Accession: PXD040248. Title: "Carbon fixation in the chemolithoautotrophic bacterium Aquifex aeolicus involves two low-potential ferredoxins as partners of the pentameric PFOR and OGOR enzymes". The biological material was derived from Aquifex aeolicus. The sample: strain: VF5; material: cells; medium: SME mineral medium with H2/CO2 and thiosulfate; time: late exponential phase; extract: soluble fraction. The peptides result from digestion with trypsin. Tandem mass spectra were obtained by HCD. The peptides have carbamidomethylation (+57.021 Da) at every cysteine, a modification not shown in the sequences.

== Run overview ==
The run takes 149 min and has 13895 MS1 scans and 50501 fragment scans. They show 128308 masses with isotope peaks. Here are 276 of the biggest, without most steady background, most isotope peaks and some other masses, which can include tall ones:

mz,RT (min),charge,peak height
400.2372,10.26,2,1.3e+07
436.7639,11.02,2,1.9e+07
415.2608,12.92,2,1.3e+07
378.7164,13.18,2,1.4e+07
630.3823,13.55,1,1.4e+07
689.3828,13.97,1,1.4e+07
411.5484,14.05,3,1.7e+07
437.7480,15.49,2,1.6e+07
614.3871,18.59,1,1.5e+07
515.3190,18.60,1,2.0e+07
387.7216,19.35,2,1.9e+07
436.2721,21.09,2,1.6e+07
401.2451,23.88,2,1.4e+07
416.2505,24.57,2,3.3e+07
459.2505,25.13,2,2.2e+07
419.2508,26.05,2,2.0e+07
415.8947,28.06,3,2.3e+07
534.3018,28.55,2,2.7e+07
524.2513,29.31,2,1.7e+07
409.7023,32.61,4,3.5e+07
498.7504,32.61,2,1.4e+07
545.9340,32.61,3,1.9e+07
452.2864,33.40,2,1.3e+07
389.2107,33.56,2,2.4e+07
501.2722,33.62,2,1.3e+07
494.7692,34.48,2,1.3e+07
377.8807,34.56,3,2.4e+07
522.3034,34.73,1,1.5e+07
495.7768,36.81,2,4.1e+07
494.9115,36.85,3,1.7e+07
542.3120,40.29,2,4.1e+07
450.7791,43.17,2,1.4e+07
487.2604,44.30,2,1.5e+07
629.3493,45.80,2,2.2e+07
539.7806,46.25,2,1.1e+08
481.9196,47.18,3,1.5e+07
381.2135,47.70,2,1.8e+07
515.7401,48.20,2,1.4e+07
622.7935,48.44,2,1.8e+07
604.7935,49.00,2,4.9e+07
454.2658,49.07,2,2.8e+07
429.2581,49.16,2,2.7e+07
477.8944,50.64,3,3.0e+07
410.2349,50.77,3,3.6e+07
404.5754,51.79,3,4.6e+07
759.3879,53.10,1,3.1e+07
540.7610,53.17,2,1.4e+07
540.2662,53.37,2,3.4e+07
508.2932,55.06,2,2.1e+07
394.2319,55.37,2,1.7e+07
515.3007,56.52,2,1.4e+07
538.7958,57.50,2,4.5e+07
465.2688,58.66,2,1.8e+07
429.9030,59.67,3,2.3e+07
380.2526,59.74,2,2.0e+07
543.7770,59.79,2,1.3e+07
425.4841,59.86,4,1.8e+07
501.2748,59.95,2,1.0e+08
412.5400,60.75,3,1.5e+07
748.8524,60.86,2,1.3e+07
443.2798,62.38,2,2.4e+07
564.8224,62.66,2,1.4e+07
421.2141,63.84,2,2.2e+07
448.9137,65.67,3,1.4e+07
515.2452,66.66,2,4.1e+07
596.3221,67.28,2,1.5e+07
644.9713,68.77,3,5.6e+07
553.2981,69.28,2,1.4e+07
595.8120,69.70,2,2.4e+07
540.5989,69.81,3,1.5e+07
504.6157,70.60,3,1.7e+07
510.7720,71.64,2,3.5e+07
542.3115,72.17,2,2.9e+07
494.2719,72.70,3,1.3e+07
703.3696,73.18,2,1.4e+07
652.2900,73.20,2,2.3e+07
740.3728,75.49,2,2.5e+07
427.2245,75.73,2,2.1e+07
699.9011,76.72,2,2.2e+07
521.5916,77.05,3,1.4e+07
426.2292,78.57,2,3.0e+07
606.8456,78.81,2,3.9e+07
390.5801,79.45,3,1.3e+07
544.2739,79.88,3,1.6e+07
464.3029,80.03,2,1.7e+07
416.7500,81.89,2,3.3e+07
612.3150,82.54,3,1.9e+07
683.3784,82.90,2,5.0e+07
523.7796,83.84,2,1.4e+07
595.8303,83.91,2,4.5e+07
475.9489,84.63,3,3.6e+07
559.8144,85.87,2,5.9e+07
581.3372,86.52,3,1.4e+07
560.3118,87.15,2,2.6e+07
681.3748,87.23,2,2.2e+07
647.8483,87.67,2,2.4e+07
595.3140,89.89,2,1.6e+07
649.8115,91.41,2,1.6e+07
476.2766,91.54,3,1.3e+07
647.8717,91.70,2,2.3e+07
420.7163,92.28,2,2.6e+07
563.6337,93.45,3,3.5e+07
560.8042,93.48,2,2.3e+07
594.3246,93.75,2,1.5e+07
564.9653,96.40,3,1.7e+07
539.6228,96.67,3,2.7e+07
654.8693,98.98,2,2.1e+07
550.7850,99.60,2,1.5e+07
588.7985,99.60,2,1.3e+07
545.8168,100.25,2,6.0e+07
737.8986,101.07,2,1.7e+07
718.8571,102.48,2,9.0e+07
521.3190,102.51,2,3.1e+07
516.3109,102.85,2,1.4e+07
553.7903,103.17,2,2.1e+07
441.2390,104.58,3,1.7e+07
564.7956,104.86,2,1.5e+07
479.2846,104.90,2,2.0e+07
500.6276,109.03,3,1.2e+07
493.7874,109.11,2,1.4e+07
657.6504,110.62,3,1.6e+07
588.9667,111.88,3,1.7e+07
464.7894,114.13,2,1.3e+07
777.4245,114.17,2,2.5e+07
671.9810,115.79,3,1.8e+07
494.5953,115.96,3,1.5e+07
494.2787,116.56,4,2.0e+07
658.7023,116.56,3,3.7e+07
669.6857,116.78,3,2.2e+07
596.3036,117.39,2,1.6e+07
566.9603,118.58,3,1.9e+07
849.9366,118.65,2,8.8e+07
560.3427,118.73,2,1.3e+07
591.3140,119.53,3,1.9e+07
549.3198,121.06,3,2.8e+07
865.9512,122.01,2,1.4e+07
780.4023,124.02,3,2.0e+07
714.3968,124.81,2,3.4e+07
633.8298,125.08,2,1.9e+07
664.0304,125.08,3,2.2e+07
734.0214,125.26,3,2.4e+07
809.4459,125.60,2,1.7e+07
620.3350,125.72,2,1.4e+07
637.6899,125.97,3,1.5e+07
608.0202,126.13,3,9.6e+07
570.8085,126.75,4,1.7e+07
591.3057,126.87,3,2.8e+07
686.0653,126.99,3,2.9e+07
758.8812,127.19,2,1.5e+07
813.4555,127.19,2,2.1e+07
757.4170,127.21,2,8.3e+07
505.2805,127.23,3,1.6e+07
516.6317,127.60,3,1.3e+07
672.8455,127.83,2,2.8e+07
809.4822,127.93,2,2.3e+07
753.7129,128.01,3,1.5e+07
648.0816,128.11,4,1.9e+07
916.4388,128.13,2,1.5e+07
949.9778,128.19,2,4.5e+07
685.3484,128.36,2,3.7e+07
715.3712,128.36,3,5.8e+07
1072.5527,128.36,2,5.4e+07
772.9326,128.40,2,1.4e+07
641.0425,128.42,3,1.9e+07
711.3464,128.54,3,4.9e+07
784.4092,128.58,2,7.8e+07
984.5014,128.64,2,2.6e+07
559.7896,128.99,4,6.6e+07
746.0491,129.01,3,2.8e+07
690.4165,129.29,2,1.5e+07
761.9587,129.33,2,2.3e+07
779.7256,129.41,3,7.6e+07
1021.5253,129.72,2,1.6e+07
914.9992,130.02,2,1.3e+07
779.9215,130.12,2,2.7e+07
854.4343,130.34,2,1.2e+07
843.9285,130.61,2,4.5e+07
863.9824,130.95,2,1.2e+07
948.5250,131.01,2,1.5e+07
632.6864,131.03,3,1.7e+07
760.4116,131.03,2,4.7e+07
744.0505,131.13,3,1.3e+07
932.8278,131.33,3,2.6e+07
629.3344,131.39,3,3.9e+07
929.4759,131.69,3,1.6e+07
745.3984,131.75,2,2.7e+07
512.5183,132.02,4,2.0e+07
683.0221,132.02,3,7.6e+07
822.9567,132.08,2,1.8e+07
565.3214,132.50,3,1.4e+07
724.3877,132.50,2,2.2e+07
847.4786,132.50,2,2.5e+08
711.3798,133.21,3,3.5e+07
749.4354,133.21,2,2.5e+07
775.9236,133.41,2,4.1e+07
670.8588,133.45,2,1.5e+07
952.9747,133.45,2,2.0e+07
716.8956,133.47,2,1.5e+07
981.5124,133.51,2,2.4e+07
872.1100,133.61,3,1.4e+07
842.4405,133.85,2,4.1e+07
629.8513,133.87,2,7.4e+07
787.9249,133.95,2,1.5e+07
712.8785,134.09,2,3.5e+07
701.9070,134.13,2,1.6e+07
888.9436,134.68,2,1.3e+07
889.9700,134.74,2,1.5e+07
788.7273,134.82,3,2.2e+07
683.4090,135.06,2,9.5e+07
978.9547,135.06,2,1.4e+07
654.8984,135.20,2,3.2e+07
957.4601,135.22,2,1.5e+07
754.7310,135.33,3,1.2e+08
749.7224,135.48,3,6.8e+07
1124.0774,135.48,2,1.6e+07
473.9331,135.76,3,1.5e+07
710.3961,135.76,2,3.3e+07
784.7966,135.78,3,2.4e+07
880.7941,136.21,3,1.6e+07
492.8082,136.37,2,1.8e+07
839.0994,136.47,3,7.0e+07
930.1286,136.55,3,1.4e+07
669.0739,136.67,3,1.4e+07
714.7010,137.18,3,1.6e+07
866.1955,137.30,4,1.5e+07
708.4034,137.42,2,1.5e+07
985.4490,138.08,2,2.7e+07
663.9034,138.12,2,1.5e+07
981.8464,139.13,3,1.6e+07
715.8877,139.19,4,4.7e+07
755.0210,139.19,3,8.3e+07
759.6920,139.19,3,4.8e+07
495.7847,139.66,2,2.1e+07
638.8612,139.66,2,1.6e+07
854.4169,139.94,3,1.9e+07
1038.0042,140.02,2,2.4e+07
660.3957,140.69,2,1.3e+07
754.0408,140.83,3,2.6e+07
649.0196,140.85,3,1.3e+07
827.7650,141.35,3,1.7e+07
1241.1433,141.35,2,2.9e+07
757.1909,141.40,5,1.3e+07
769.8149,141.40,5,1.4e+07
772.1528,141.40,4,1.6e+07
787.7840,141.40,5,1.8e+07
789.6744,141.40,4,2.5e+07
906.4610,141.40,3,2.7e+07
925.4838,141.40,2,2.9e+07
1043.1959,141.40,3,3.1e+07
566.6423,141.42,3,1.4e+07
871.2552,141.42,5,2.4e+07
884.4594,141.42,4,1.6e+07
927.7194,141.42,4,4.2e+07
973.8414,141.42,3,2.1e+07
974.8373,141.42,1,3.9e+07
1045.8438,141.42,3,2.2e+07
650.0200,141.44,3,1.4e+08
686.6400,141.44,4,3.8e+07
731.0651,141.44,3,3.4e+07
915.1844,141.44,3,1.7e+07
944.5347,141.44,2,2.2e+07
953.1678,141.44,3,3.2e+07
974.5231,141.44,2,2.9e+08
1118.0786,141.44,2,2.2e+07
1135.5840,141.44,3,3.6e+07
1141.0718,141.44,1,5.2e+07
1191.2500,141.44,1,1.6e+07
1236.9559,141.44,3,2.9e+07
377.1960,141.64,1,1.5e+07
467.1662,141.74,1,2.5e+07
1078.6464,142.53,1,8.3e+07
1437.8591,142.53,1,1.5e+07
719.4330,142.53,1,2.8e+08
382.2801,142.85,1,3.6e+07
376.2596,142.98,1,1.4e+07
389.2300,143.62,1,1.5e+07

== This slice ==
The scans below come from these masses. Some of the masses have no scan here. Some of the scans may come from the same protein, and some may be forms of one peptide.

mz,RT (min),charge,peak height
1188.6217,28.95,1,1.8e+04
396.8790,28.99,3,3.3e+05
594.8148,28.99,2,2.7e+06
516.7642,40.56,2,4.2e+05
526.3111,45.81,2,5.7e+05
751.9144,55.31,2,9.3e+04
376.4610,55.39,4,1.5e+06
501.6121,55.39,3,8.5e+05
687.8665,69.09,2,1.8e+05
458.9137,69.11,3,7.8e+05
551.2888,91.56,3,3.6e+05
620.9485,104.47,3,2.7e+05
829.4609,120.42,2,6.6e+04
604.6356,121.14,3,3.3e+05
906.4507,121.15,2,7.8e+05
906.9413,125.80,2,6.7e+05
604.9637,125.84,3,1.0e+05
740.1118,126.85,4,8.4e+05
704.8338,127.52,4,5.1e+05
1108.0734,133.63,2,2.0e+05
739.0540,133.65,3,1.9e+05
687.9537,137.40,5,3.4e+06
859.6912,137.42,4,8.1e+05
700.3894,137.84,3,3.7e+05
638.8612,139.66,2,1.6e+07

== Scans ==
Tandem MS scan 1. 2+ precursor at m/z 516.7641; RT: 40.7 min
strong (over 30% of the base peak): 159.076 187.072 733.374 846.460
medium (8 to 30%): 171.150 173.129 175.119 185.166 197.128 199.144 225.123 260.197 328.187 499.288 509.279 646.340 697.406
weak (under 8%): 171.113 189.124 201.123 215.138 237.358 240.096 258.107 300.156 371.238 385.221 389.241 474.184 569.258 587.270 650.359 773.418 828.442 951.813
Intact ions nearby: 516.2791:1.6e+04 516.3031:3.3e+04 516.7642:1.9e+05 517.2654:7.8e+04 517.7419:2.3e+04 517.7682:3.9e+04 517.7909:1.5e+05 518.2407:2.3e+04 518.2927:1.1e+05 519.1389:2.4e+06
Suggested sequence: GEISEQELK - almost certain, 99%
Peak identities: a2 = 159.076; internal IS-CO = 173.129; b2 = 187.072; internal IS = 201.123; internal EQ = 258.107; y2 = 260.197; b3 = 300.156; y3 = 389.241; internal SEQE = 474.184; y4-H2O = 499.288; y5 = 646.340; y6 = 733.374; y7-H2O = 828.442; y7 = 846.460

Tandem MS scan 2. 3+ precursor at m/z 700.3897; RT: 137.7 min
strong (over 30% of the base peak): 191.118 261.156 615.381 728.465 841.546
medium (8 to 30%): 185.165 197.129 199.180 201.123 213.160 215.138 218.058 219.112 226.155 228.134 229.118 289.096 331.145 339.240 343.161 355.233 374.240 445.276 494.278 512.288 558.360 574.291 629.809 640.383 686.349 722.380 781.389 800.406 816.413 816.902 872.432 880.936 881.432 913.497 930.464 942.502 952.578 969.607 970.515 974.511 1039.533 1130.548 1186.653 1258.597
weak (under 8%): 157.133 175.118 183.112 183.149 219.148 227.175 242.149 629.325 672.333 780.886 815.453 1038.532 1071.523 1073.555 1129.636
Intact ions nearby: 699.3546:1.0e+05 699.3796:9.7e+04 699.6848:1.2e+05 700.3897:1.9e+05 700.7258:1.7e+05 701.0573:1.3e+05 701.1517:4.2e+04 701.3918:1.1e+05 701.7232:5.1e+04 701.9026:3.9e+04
Suggested sequence: KPIMGICLGCQIIGLALGGK - almost certain, 99%
Peak identities: internal II-CO = 199.180; internal GC = 218.058; b2 = 226.155; internal II = 227.175; internal LGG = 228.134; internal QI = 242.149; y3 = 261.156; internal CQ = 289.096; internal GIC = 331.145; b3 = 339.240; internal QII = 355.233; y4 = 374.240; y5 = 445.276; internal PIMGI = 512.288; y6 = 558.360; y7 = 615.381; b11^2 = 629.809; b6 = 640.383; b12^2 = 686.349; y8 = 728.465; b7 = 800.406; y9 = 841.546; b8 = 913.497; y10-NH3 = 952.578; y10 = 969.607; b9 = 970.515; y11 = 1129.636; b10 = 1130.548; y12 = 1186.653; b11 = 1258.597

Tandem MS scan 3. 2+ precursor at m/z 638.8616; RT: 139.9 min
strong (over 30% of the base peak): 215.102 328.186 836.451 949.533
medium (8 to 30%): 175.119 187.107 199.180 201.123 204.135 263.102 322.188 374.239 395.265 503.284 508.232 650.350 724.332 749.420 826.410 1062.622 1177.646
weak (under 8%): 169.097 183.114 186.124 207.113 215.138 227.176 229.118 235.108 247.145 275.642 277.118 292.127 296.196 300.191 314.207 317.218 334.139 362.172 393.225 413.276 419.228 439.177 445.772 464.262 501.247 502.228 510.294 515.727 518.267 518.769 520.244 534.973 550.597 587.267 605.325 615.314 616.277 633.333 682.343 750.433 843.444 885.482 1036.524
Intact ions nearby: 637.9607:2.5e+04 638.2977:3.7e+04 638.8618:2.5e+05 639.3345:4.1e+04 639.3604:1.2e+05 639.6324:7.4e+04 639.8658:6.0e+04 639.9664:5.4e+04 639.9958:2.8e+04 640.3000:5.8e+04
Suggested sequence: VDLISVFEGIGK - almost certain, 99%
Peak identities: internal IS-H2O = 183.114; y2-H2O = 186.124; a2 = 187.107; internal LI-CO = 199.180; internal IS = 201.123; y2 = 204.135; b2 = 215.102; internal LI = 227.176; internal DL = 229.118; internal VF = 247.145; internal FE = 277.118; internal LIS-H2O = 296.196; a3 = 300.191; internal LIS = 314.207; y3 = 317.218; b3 = 328.186; internal FEG = 334.139; y4 = 374.239; internal LISV = 413.276; y5 = 503.284; b5-H2O = 510.294; y6 = 650.350; y7 = 749.420; y8 = 836.451; y9 = 949.533; y10 = 1062.622; y11 = 1177.646

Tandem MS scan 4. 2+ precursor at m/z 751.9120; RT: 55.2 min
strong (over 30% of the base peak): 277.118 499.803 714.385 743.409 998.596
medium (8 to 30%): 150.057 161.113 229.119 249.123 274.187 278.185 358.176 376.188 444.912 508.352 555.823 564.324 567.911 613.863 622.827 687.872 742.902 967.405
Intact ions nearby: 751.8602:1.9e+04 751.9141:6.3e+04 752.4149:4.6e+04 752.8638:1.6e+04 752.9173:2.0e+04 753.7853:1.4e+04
Suggested sequence: EFVEPIKEEVRK - highly likely, 90%
Peak identities: internal VE = 229.119; a2 = 249.123; b2 = 277.118; b3-H2O = 358.176; b3 = 376.188; y8^2 = 499.803; y9^2 = 564.324; y10^2 = 613.863; parent-H2O^2 = 742.902; parent-NH3^2 = 743.409; y8 = 998.596

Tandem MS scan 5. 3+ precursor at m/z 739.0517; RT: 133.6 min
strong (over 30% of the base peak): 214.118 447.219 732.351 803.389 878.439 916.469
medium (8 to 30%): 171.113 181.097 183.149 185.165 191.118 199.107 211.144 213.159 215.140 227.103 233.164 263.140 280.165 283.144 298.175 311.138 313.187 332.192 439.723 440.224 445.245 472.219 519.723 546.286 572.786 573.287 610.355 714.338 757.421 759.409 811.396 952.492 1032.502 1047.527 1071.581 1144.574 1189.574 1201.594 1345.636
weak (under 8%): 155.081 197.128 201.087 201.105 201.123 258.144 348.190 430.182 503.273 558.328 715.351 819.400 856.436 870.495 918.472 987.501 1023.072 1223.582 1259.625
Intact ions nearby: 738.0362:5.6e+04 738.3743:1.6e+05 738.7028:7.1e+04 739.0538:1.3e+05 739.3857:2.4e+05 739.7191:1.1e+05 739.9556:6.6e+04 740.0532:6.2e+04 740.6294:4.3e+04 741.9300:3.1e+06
Suggested sequence: VNVPTVFISGGPMLAGEVN(deam)GQK - almost certain, 99%
Peak identities: internal GP = 155.081; internal PT-CO = 171.113; internal PT-H2O = 181.097; internal VP = 197.128; internal PT = 199.107; internal TV = 201.123; b2 = 214.118; y2-NH3 = 258.144; internal VPT-H2O = 280.165; internal VPT = 298.175; b3 = 313.187; y3 = 332.192; internal TVF = 348.190; internal PTVF = 445.245; y4 = 447.219; y5 = 546.286; internal PTVFI = 558.328; y11^2 = 572.786; y11^2 M+1 = 573.287; b6 = 610.355; y7-H2O = 714.338; y7 = 732.351; b7 = 757.421; y8 = 803.389; y9 = 916.469; b11 = 1071.581; y11 = 1144.574; y12 = 1201.594; y14 = 1345.636

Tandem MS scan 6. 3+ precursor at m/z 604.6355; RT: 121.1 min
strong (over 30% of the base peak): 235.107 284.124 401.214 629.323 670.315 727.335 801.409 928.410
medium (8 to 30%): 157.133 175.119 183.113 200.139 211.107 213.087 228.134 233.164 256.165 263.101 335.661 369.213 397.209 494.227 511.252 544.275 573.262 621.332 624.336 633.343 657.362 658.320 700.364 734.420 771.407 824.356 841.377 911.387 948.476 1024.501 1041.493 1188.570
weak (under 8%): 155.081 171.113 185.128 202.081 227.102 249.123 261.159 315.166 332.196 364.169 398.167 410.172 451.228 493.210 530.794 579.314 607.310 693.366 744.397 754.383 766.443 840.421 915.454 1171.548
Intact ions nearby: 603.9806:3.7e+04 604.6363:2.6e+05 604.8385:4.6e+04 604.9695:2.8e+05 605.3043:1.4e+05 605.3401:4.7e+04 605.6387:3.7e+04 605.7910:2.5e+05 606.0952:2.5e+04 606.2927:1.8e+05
Suggested sequence: INPDAIFLSNGPGDPER - almost certain, 99%
Peak identities: internal GP = 155.081; internal AI-CO = 157.133; y1 = 175.119; internal AI = 185.128; a2 = 200.139; internal SN = 202.081; b2-NH3 = 211.107; internal PD = 213.087; internal PE = 227.102; b2 = 228.134; internal IF-CO = 233.164; internal IF = 261.159; internal PDA = 284.124; internal LSN = 315.166; internal AIF = 332.196; y6^2 = 335.661; y7^2 = 364.169; internal PDAI = 397.209; internal NPDA = 398.167; y3 = 401.214; b5-NH3 = 494.227; b5 = 511.252; internal PDAIF = 544.275; y5 = 573.262; b6-NH3 = 607.310; b6 = 624.336; internal PDAIFL = 657.362; y6 = 670.315; y7 = 727.335; b7-NH3 = 754.383; b7 = 771.407; y8-NH3 = 824.356; y8 = 841.377; y9-NH3 = 911.387; y9 = 928.410; y10 = 1041.493; y11-NH3 = 1171.548; y11 = 1188.570

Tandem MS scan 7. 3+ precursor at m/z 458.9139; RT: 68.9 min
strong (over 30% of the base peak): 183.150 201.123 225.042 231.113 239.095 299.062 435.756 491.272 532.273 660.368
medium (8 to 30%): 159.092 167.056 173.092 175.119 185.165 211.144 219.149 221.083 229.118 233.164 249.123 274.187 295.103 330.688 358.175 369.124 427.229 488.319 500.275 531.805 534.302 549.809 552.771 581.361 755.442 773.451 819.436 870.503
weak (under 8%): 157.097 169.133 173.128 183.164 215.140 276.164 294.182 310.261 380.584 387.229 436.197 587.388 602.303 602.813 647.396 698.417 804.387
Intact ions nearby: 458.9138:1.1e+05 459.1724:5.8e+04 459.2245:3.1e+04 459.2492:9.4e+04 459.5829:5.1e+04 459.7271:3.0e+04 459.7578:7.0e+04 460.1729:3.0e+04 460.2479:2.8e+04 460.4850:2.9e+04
Compared with scan 4, this peptide measures about 128.09 Da lighter. Moved by the same mass, divided by the ion's charge: scan 4's y8 to 870.503 (y7 here), y8^2 to 435.756 (y7^2 here), y9^2 to 500.275 (y8^2 here), y10^2 to 549.809 (y9^2 here).
Suggested sequence: EFVEPIKEEVR - almost certain, 99%
Peak identities: y1 = 175.119; internal PI-CO = 183.150; internal VE-CO = 201.123; internal PI = 211.144; internal VE = 229.118; a2 = 249.123; y2 = 274.187; y5^2 = 330.688; b3-H2O = 358.175; y6^2 = 387.229; y7^2 = 435.756; y8-H2O^2 = 491.272; y8^2 = 500.275; y4 = 532.273; y9^2 = 549.809; y5 = 660.368; y6-H2O = 755.442; y6 = 773.451; y7 = 870.503

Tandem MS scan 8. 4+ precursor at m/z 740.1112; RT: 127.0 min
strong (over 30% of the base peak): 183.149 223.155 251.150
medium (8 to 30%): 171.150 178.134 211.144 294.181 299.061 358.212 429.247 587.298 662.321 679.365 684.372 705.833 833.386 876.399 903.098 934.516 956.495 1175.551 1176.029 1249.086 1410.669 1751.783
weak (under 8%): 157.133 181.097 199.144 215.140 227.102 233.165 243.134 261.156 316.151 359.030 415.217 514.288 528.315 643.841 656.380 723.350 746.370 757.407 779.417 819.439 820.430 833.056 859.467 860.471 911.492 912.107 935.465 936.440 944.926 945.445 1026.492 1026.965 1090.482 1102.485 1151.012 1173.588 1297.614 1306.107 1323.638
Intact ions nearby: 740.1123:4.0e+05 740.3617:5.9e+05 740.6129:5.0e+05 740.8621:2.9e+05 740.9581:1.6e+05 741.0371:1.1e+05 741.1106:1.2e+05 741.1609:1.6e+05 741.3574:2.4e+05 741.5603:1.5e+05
Suggested sequence: HLPIFAVQYHPEN(deam)SPGPHDSYYLFK - highly likely, 85%
Peak identities: internal LP-CO = 183.149; internal LP = 211.144; a2 = 223.155; internal PE = 227.102; b2 = 251.150; y2 = 294.181; internal PIF = 358.212; internal PIFA = 429.247; internal PIFAV = 528.315; b11-NH3^2 = 643.841; internal PIFAVQ = 656.380; y11^2 = 662.321; y12^2 = 705.833; y6 = 820.430; y21^3 = 833.056; y21^3 M+1 = 833.386; y15^2 = 876.399; y23^3 = 903.098; y7 = 935.465; y16^2 = 944.926; y18^2 = 1090.482; y20^2 = 1175.551; y21^2 = 1249.086; y11 = 1323.638; y12 = 1410.669; y15 = 1751.783

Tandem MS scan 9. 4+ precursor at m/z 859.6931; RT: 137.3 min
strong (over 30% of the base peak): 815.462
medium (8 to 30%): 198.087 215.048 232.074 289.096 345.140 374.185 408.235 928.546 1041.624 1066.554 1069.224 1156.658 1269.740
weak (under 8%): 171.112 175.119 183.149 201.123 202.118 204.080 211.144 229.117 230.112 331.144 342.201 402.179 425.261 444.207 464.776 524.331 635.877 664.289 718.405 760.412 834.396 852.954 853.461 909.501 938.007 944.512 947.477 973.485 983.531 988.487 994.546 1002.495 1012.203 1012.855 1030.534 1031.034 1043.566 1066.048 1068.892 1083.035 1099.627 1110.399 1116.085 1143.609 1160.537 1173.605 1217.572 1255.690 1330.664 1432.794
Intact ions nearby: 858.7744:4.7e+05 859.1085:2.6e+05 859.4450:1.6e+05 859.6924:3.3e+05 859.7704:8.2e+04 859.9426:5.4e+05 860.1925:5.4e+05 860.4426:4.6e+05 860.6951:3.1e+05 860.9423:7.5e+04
Suggested sequence: ACGLSDEDFDKPLIGIANSYIDIIPGHVHLR - almost certain, 99%
Peak identities: internal GL = 171.112; y1 = 175.119; internal PL-CO = 183.149; internal LS = 201.123; a2 = 204.080; internal PL = 211.144; internal ID = 229.117; b2 = 232.074; b3 = 289.096; internal CGL = 331.144; internal IDI = 342.201; a4 = 374.185; b4 = 402.179; y7^2 = 408.235; y3 = 425.261; y8^2 = 464.776; y4 = 524.331; y6 = 718.405; y13^2 = 760.412; y7 = 815.462; y15^2 = 852.954; y15^2 M+1 = 853.461; y16^2 = 909.501; y8 = 928.546; y17^2 = 938.007; y18^2 = 994.546; y27^3 = 1012.203; y9 = 1041.624; y29^3 = 1068.892; y29^3 M+1 = 1069.224; y20^2 = 1099.627; b10 = 1110.399; y10 = 1156.658; y11 = 1269.740; y12 = 1432.794

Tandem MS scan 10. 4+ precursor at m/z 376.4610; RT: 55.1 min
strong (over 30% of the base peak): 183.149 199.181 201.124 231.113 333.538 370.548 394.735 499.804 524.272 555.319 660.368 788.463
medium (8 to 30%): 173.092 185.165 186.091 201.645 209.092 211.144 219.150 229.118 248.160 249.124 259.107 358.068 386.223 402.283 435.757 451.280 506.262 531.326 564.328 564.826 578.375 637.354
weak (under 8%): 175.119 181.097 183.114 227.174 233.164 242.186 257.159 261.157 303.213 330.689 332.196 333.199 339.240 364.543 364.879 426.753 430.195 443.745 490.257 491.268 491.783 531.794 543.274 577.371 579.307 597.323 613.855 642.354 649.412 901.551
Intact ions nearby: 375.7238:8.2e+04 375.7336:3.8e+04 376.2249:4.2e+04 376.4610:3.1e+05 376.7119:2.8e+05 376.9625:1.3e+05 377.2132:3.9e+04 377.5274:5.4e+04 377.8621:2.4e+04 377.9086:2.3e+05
Same neutral mass as scan 4, in a different charge state and at about the same time. Shared peaks include that scan's y8^2, y9^2 and y10^2.
Suggested sequence: EFVEPIKEEVRK - almost certain, 99%
Peak identities: y3^2 = 201.645; a2 = 249.124; y4-H2O^2 = 257.159; b2-H2O = 259.107; y2 = 303.213; y5^2 = 330.689; y8^3 = 333.538; internal PIK = 339.240; y6-NH3^2 = 386.223; y6^2 = 394.735; y3 = 402.283; y7^2 = 451.280; y8^2 = 499.804; y4 = 531.326; y9-H2O^2 = 555.319; y9^2 = 564.328; internal PIKEE = 597.323; y10^2 = 613.855; y5-H2O = 642.354; y5 = 660.368; y6 = 788.463; y7 = 901.551

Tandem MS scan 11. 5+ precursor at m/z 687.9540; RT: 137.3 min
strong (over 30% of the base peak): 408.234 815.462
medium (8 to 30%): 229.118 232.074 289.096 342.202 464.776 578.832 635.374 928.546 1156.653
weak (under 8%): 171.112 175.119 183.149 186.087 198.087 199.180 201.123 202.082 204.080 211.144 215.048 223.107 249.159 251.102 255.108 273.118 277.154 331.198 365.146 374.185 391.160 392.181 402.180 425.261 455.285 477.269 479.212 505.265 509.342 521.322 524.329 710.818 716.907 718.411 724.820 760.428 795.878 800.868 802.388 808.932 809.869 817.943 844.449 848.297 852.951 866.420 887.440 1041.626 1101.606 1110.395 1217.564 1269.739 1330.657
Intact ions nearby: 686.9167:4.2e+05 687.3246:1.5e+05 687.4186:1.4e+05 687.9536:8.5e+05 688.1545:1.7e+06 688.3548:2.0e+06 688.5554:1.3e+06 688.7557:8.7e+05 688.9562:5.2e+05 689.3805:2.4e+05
Same neutral mass as scan 9, at another charge and at about the same time. Recurring here: that scan's y7, y7^2, y8, y8^2, y9, y10, y11 and y13^2.
Suggested sequence: ACGLSDEDFDKPLIGIANSYIDIIPGHVHLR - almost certain, 99%
Peak identities: internal GL = 171.112; y1 = 175.119; internal PL-CO = 183.149; internal AN = 186.087; internal LS = 201.123; internal NS = 202.082; a2 = 204.080; internal PL = 211.144; internal SY-CO = 223.107; internal ID = 229.118; b2 = 232.074; internal YI-CO = 249.159; internal SY = 251.102; internal ANS-H2O = 255.108; internal ANS = 273.118; internal YI = 277.154; b3 = 289.096; y5^2 = 331.198; internal IDI = 342.202; internal NSY = 365.146; a4 = 374.185; internal YID = 392.181; b4 = 402.180; y7^2 = 408.234; y3 = 425.261; internal IDII = 455.285; y8^2 = 464.776; internal SYID = 479.212; internal YIDI = 505.265; y9^2 = 521.322; y4 = 524.329; y10^2 = 578.832; y11^2 = 635.374; y12^2 = 716.907; y6 = 718.411; b13^2 = 724.820; y13^2 = 760.428; b15-H2O^2 = 800.868; y14-NH3^2 = 808.932; b15^2 = 809.869; y7 = 815.462; y15-NH3^2 = 844.449; b16^2 = 866.420; y8 = 928.546; y9 = 1041.626; b10 = 1110.395; y10 = 1156.653; y11 = 1269.739

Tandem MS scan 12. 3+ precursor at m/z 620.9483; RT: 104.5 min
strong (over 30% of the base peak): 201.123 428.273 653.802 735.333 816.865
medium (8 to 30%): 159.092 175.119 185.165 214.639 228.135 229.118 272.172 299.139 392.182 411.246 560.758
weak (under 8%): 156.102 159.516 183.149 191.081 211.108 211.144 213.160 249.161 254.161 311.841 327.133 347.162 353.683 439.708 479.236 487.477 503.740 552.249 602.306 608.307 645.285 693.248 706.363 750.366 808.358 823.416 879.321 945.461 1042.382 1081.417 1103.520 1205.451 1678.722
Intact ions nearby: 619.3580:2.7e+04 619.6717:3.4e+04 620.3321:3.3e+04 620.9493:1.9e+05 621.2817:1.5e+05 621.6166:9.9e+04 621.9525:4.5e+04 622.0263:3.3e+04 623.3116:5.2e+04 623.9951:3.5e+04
Suggested sequence: DIYYWNQGDYDPRR - almost certain, 99%
Peak identities: immonium W = 159.092; y1 = 175.119; a2 = 201.123; b2-H2O = 211.108; y3^2 = 214.639; b2 = 229.118; internal PR = 254.161; internal YY-CO = 299.139; internal YY = 327.133; y5^2 = 353.683; b3 = 392.182; y3-NH3 = 411.246; y3 = 428.273; y7^2 = 439.708; y8^2 = 503.740; y9-NH3^2 = 552.249; y9^2 = 560.758; y10-NH3^2 = 645.285; y10^2 = 653.802; y5 = 706.363; y11^2 = 735.333; y12-NH3^2 = 808.358; y12^2 = 816.865

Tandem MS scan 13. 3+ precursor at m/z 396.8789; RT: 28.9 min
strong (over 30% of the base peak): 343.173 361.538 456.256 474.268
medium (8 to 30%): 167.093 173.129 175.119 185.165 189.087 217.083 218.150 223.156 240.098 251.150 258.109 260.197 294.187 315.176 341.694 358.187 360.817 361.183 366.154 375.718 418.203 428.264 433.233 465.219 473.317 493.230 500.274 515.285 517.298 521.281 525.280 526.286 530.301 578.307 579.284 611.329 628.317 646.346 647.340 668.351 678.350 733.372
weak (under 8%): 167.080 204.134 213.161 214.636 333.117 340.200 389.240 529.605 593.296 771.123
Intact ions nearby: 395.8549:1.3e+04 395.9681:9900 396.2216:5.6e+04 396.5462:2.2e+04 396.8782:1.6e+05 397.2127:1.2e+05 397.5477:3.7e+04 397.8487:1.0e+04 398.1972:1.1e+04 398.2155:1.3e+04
Relative to scan 1, the neutral mass is about 156.10 Da heavier. Recurring here: that scan's y2, y3, y5 and y6. Shifted by that mass: that scan's b2 to 343.173 (b3 here), b3 to 456.256 (b4 here).
Suggested sequence: RGEISEQELK - almost certain, 99%
Peak identities: y2 = 260.197; a3 = 315.176; b3 = 343.173; y6-H2O^2 = 358.187; y3 = 389.240; a4 = 428.264; b4 = 456.256; b8^2 = 465.219; y4-NH3 = 500.274; y4 = 517.298; b5-H2O = 525.280; y5 = 646.346; y6 = 733.372

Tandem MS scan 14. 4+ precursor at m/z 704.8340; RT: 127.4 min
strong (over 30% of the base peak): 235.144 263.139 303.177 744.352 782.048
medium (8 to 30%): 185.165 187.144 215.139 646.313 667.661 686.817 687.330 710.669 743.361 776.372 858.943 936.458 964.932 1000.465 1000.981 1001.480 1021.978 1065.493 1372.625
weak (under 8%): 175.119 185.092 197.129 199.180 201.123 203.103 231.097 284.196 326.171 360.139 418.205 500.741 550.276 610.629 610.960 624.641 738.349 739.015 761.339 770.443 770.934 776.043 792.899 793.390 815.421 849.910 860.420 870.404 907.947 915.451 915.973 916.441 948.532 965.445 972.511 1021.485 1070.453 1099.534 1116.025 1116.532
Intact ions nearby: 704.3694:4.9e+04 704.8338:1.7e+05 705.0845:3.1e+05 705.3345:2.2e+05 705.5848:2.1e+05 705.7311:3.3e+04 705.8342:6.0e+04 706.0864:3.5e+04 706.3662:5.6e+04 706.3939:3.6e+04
Suggested sequence: none found

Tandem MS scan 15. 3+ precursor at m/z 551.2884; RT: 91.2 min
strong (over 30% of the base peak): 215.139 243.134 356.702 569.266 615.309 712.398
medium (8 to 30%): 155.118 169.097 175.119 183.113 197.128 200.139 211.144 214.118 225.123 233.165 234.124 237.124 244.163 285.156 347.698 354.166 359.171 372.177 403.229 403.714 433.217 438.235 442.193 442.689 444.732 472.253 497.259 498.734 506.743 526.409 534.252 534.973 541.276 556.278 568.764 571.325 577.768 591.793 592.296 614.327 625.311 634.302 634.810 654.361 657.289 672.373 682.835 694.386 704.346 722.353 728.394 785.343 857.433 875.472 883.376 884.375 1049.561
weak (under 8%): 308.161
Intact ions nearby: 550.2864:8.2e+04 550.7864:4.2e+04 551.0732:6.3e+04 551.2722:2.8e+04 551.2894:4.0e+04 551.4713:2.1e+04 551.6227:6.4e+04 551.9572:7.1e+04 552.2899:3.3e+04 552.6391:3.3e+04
Suggested sequence: none found
Some peaks fit a peptide that may have been co-isolated: ELEIPDVER [z=2] - y1 = 175.119; b2 = 243.134; b3 = 372.177; y3 = 403.229; y5 = 615.309; y6 = 728.394; y7 = 857.433

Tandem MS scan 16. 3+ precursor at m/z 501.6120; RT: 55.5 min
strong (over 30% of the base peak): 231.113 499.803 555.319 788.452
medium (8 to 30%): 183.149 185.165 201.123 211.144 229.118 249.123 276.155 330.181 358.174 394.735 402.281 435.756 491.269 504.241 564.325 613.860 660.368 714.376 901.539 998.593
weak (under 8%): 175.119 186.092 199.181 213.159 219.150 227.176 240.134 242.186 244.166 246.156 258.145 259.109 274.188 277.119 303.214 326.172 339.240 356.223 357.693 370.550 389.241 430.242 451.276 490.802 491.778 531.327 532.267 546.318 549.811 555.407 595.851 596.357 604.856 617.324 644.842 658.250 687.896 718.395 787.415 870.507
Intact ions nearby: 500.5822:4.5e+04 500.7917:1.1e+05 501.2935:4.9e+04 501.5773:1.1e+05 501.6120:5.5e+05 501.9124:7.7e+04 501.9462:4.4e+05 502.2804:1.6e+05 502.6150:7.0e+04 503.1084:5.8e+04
The same neutral mass as scan 10, in a different charge state and at about the same time. Recurring here: scan 10's y5, y6, y6^2, y7, y7^2, y8^2, y9^2 and y10^2.
Suggested sequence: EFVEPIKEEVRK - almost certain, 99%
Peak identities: internal PI-CO = 183.149; internal VE-CO = 201.123; internal PI = 211.144; internal VE = 229.118; internal KE-H2O = 240.134; internal IK = 242.186; a2 = 249.123; internal KE = 258.145; b2-H2O = 259.109; b2 = 277.119; y2 = 303.214; internal VEP = 326.172; internal PIK = 339.240; b3-H2O = 358.174; y6^2 = 394.735; y3 = 402.281; y7^2 = 451.276; y8-H2O^2 = 490.802; y8^2 = 499.803; y4 = 531.327; y9-H2O^2 = 555.319; y9^2 = 564.325; y10-H2O^2 = 604.856; y10^2 = 613.860; y5 = 660.368; y6 = 788.452; y7 = 901.539; y8 = 998.593

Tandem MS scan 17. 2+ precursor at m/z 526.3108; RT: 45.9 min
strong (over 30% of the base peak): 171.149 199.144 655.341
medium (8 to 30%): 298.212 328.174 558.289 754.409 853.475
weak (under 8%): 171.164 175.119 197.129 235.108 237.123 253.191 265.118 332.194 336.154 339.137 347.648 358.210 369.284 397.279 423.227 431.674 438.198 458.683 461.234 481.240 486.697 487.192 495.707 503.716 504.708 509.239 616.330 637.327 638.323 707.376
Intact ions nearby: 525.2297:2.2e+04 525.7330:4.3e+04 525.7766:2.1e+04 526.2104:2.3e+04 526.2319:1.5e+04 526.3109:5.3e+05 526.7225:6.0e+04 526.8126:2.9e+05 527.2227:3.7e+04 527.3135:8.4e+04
Suggested sequence: VVVVPPENAK - almost certain, 99%
Peak identities: a2 = 171.149; internal VP = 197.129; b2 = 199.144; b3 = 298.212; y6^2 = 328.174; y3 = 332.194; a4 = 369.284; b4 = 397.279; internal VPPE = 423.227; internal PPEN = 438.198; y4 = 461.234; internal PPENA = 509.239; y5 = 558.289; y6-H2O = 637.327; y6 = 655.341; y7 = 754.409; y8 = 853.475

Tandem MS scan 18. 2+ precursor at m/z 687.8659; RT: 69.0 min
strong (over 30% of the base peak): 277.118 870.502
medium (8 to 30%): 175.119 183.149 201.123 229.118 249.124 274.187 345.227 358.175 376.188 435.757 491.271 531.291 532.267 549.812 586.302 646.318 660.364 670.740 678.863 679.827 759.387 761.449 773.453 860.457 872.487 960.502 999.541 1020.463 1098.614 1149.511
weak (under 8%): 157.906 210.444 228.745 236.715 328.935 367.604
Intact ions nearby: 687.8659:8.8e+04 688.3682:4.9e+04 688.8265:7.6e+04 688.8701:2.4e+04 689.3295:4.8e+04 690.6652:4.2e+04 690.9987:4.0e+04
Same neutral mass as scan 7, in a different charge state and at about the same time. Recurring here: that scan's y1, y2, y4, y5, y6, y7, y7^2 and y9^2.
Suggested sequence: EFVEPIKEEVR - almost certain, 99%
Peak identities: y1 = 175.119; internal VE-CO = 201.123; internal VE = 229.118; a2 = 249.124; y2 = 274.187; b2 = 277.118; b3-H2O = 358.175; b3 = 376.188; y7^2 = 435.757; y8-H2O^2 = 491.271; y4 = 532.267; y9^2 = 549.812; y5 = 660.364; parent-H2O^2 = 678.863; y6 = 773.453; y7 = 870.502; y8 = 999.541; y9 = 1098.614

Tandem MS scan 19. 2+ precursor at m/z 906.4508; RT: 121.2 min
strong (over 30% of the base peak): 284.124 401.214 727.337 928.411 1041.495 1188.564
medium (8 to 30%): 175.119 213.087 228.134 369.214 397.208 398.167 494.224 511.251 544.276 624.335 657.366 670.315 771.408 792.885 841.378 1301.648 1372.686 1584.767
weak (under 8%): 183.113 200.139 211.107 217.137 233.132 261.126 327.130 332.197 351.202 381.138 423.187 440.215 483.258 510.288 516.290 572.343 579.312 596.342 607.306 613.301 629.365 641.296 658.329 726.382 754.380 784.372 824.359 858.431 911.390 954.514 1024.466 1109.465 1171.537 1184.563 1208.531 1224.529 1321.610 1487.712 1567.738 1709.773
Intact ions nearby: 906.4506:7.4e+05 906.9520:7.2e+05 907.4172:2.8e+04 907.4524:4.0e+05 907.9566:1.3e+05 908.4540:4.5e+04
The same neutral mass as scan 6, in a different charge state and at about the same time. The peaks in common include that scan's y1, y3, y6, y7, y8, y9, y10 and y11.
Suggested sequence: INPDAIFLSNGPGDPER - almost certain, 99%
Peak identities: y1 = 175.119; a2 = 200.139; b2-NH3 = 211.107; internal PD = 213.087; b2 = 228.134; internal PDA = 284.124; internal NPD = 327.130; internal AIF = 332.197; internal PDAI = 397.208; internal NPDA = 398.167; y3 = 401.214; b4-NH3 = 423.187; b4 = 440.215; a5 = 483.258; b5-NH3 = 494.224; b5 = 511.251; internal PDAIF = 544.276; a6 = 596.342; b6-NH3 = 607.306; b6 = 624.335; y6 = 670.315; y7 = 727.337; b7-NH3 = 754.380; b7 = 771.408; y15-NH3^2 = 784.372; y15^2 = 792.885; y8-NH3 = 824.359; y8 = 841.378; y9-NH3 = 911.390; y9 = 928.411; y10-NH3 = 1024.466; y10 = 1041.495; y11-NH3 = 1171.537; y11 = 1188.564; y12 = 1301.648; y13 = 1372.686; y14 = 1487.712; y15-NH3 = 1567.738; y15 = 1584.767

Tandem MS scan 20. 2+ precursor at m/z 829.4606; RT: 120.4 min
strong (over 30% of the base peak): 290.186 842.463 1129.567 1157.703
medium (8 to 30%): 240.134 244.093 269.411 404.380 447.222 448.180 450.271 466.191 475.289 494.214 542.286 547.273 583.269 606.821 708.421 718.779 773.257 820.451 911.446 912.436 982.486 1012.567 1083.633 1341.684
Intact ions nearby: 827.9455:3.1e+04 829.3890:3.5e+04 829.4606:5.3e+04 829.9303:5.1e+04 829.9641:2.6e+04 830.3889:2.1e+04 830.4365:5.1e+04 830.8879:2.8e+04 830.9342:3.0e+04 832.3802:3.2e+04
Suggested sequence: ENEKPLVAVIDFGVK - about even, 60%
Peak identities: b2 = 244.093; y4 = 450.271; parent-H2O^2 = 820.451; y11 = 1157.703

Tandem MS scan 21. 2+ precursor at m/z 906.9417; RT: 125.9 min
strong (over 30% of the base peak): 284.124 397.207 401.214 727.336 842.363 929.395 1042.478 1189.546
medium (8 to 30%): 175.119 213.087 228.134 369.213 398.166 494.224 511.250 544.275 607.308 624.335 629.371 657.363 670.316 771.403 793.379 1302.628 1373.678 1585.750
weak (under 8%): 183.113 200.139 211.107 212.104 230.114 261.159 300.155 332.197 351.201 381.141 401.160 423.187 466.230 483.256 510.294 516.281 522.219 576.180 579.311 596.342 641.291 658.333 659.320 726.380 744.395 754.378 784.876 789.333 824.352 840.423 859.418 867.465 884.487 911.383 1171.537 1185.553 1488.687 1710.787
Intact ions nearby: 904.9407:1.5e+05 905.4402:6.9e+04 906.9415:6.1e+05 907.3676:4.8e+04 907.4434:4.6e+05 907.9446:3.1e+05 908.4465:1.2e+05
Relative to scan 19, this peptide measures about 0.98 Da heavier. The peaks in common include scan 19's b2, b5, b6, b7, y1, y3, y6 and y7. Shifted by that mass: scan 19's y8 to 842.363, y9 to 929.395, y10 to 1042.478, y11 to 1189.546, y12 to 1302.628.
Suggested sequence: INPDAIFLSN(deam)GPGDPER - almost certain, 99%
Peak identities: y1 = 175.119; a2 = 200.139; b2-NH3 = 211.107; internal NP = 212.104; internal PD = 213.087; b2 = 228.134; internal IF = 261.159; internal PDA = 284.124; internal DAI = 300.155; internal AIF = 332.197; internal PDAI = 397.207; internal NPDA = 398.166; y3 = 401.214; b4-NH3 = 423.187; a5 = 483.256; b5-NH3 = 494.224; b5 = 511.250; internal PDAIF = 544.275; a6 = 596.342; b6-NH3 = 607.308; b6 = 624.335; internal PDAIFL = 657.363; y6 = 670.316; y7 = 727.336; b7-NH3 = 754.378; b7 = 771.403; y15^2 = 793.379; y8-H2O = 824.352; y8 = 842.363; b8-NH3 = 867.465; b8 = 884.487; y9-H2O = 911.383; y9 = 929.395; y10 = 1042.478; y11-H2O = 1171.537; y11 = 1189.546; y12 = 1302.628; y13 = 1373.678; y14 = 1488.687; y15 = 1585.750

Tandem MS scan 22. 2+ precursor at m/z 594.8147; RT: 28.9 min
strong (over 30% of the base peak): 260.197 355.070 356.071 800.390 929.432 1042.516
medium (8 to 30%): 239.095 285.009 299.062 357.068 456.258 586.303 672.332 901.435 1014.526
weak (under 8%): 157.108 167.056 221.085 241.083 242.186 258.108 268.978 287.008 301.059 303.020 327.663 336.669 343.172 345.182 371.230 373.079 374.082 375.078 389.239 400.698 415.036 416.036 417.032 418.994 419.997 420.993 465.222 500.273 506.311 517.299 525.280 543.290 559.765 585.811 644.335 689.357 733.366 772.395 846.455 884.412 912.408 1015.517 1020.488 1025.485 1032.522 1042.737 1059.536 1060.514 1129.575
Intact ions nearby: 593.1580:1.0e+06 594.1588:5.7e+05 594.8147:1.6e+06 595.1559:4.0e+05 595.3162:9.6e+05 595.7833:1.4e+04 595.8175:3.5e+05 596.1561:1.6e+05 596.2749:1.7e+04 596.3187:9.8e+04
Same neutral mass as scan 13, in a different charge state and at about the same time. The peaks in common include that scan's b3, b4, b8^2, y2, y3, y4 and y6.
Suggested sequence: RGEISEQELK - almost certain, 99%
Peak identities: y2-H2O = 242.186; internal EQ = 258.108; y2 = 260.197; b6-H2O^2 = 327.663; b6^2 = 336.669; b3 = 343.172; y3-H2O = 371.230; y3 = 389.239; b7^2 = 400.698; b4 = 456.258; b8^2 = 465.222; y4-NH3 = 500.273; y4 = 517.299; b5-H2O = 525.280; b5 = 543.290; parent-H2O^2 = 585.811; parent-NH3^2 = 586.303; a6 = 644.335; b6 = 672.332; y6 = 733.366; a7 = 772.395; b7 = 800.390; y7 = 846.455; a8 = 901.435; b8-NH3 = 912.408; b8 = 929.432; a9 = 1014.526; b9-NH3 = 1025.485; y9 = 1032.522; b9 = 1042.516

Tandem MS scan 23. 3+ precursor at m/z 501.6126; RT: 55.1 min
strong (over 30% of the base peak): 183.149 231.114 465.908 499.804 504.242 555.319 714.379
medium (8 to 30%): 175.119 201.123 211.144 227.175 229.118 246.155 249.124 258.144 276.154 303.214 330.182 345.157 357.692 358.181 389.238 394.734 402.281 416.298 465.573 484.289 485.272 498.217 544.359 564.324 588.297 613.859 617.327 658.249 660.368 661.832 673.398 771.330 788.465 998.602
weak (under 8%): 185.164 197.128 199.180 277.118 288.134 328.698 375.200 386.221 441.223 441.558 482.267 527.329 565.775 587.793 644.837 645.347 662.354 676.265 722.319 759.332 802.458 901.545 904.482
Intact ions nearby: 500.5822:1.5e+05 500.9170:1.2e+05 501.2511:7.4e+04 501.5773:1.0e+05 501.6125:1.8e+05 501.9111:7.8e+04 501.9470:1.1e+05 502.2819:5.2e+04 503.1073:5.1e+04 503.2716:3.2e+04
The same neutral mass as scan 10, at another charge and at about the same time. Recurring here: that scan's y3, y5, y6, y6^2, y7, y8^2, y9^2 and y10^2.
Suggested sequence: EFVEPIKEEVRK - almost certain, 99%
Peak identities: a2 = 249.124; b2 = 277.118; y2 = 303.214; y6-NH3^2 = 386.221; y6^2 = 394.734; y3 = 402.281; y8^2 = 499.804; y9-H2O^2 = 555.319; y9^2 = 564.324; y10^2 = 613.859; y5 = 660.368; y6 = 788.465; y7 = 901.545; y8 = 998.602

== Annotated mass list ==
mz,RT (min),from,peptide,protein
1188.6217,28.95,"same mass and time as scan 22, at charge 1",RGEISEQELK,ilvD
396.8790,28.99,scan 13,RGEISEQELK,ilvD
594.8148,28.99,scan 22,RGEISEQELK,ilvD
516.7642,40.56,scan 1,GEISEQELK,ilvD
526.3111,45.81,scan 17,VVVVPPENAK,carA
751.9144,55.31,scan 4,EFVEPIKEEVRK,ilvD
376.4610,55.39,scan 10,EFVEPIKEEVRK,ilvD
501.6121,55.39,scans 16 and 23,EFVEPIKEEVRK,ilvD
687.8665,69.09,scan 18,EFVEPIKEEVR,ilvD
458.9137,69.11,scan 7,EFVEPIKEEVR,ilvD
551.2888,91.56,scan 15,unknown,-
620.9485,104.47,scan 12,DIYYWNQGDYDPRR,carA
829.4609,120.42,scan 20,ENEKPLVAVIDFGVK (uncertain),"carA, if the peptide is right"
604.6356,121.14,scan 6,INPDAIFLSNGPGDPER,carA
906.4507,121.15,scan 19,INPDAIFLSNGPGDPER,carA
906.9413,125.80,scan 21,INPDAIFLSN(deam)GPGDPER,carA
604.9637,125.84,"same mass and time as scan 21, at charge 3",INPDAIFLSN(deam)GPGDPER,carA
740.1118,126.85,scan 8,HLPIFAVQYHPEN(deam)SPGPHDSYYLFK,carA
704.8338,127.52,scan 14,unknown,-
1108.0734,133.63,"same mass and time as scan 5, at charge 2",VNVPTVFISGGPMLAGEVN(deam)GQK,ilvD
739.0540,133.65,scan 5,VNVPTVFISGGPMLAGEVN(deam)GQK,ilvD
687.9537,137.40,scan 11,ACGLSDEDFDKPLIGIANSYIDIIPGHVHLR,ilvD
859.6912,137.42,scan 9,ACGLSDEDFDKPLIGIANSYIDIIPGHVHLR,ilvD
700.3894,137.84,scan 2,KPIMGICLGCQIIGLALGGK,carA
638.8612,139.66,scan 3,VDLISVFEGIGK,ilvD

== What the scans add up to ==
- Scans 1, 3, 4, 5, 7, 9, 10, 11, 13, 16, 18, 22 and 23: 7 peptides of Dihydroxy-acid dehydratase (ilvD, O67009). These scans cover residues 23-65, 135-168 and 171-180 of its 555 residues.
- Scans 2, 6, 8, 12, 17, 19 and 21: 5 peptides of Carbamoyl phosphate synthase small chain (carA, O66727). These scans cover residues 165-178, 212-221, 227-243, 258-277 and 339-363 of its 371 residues. Scan 20 may belong here too.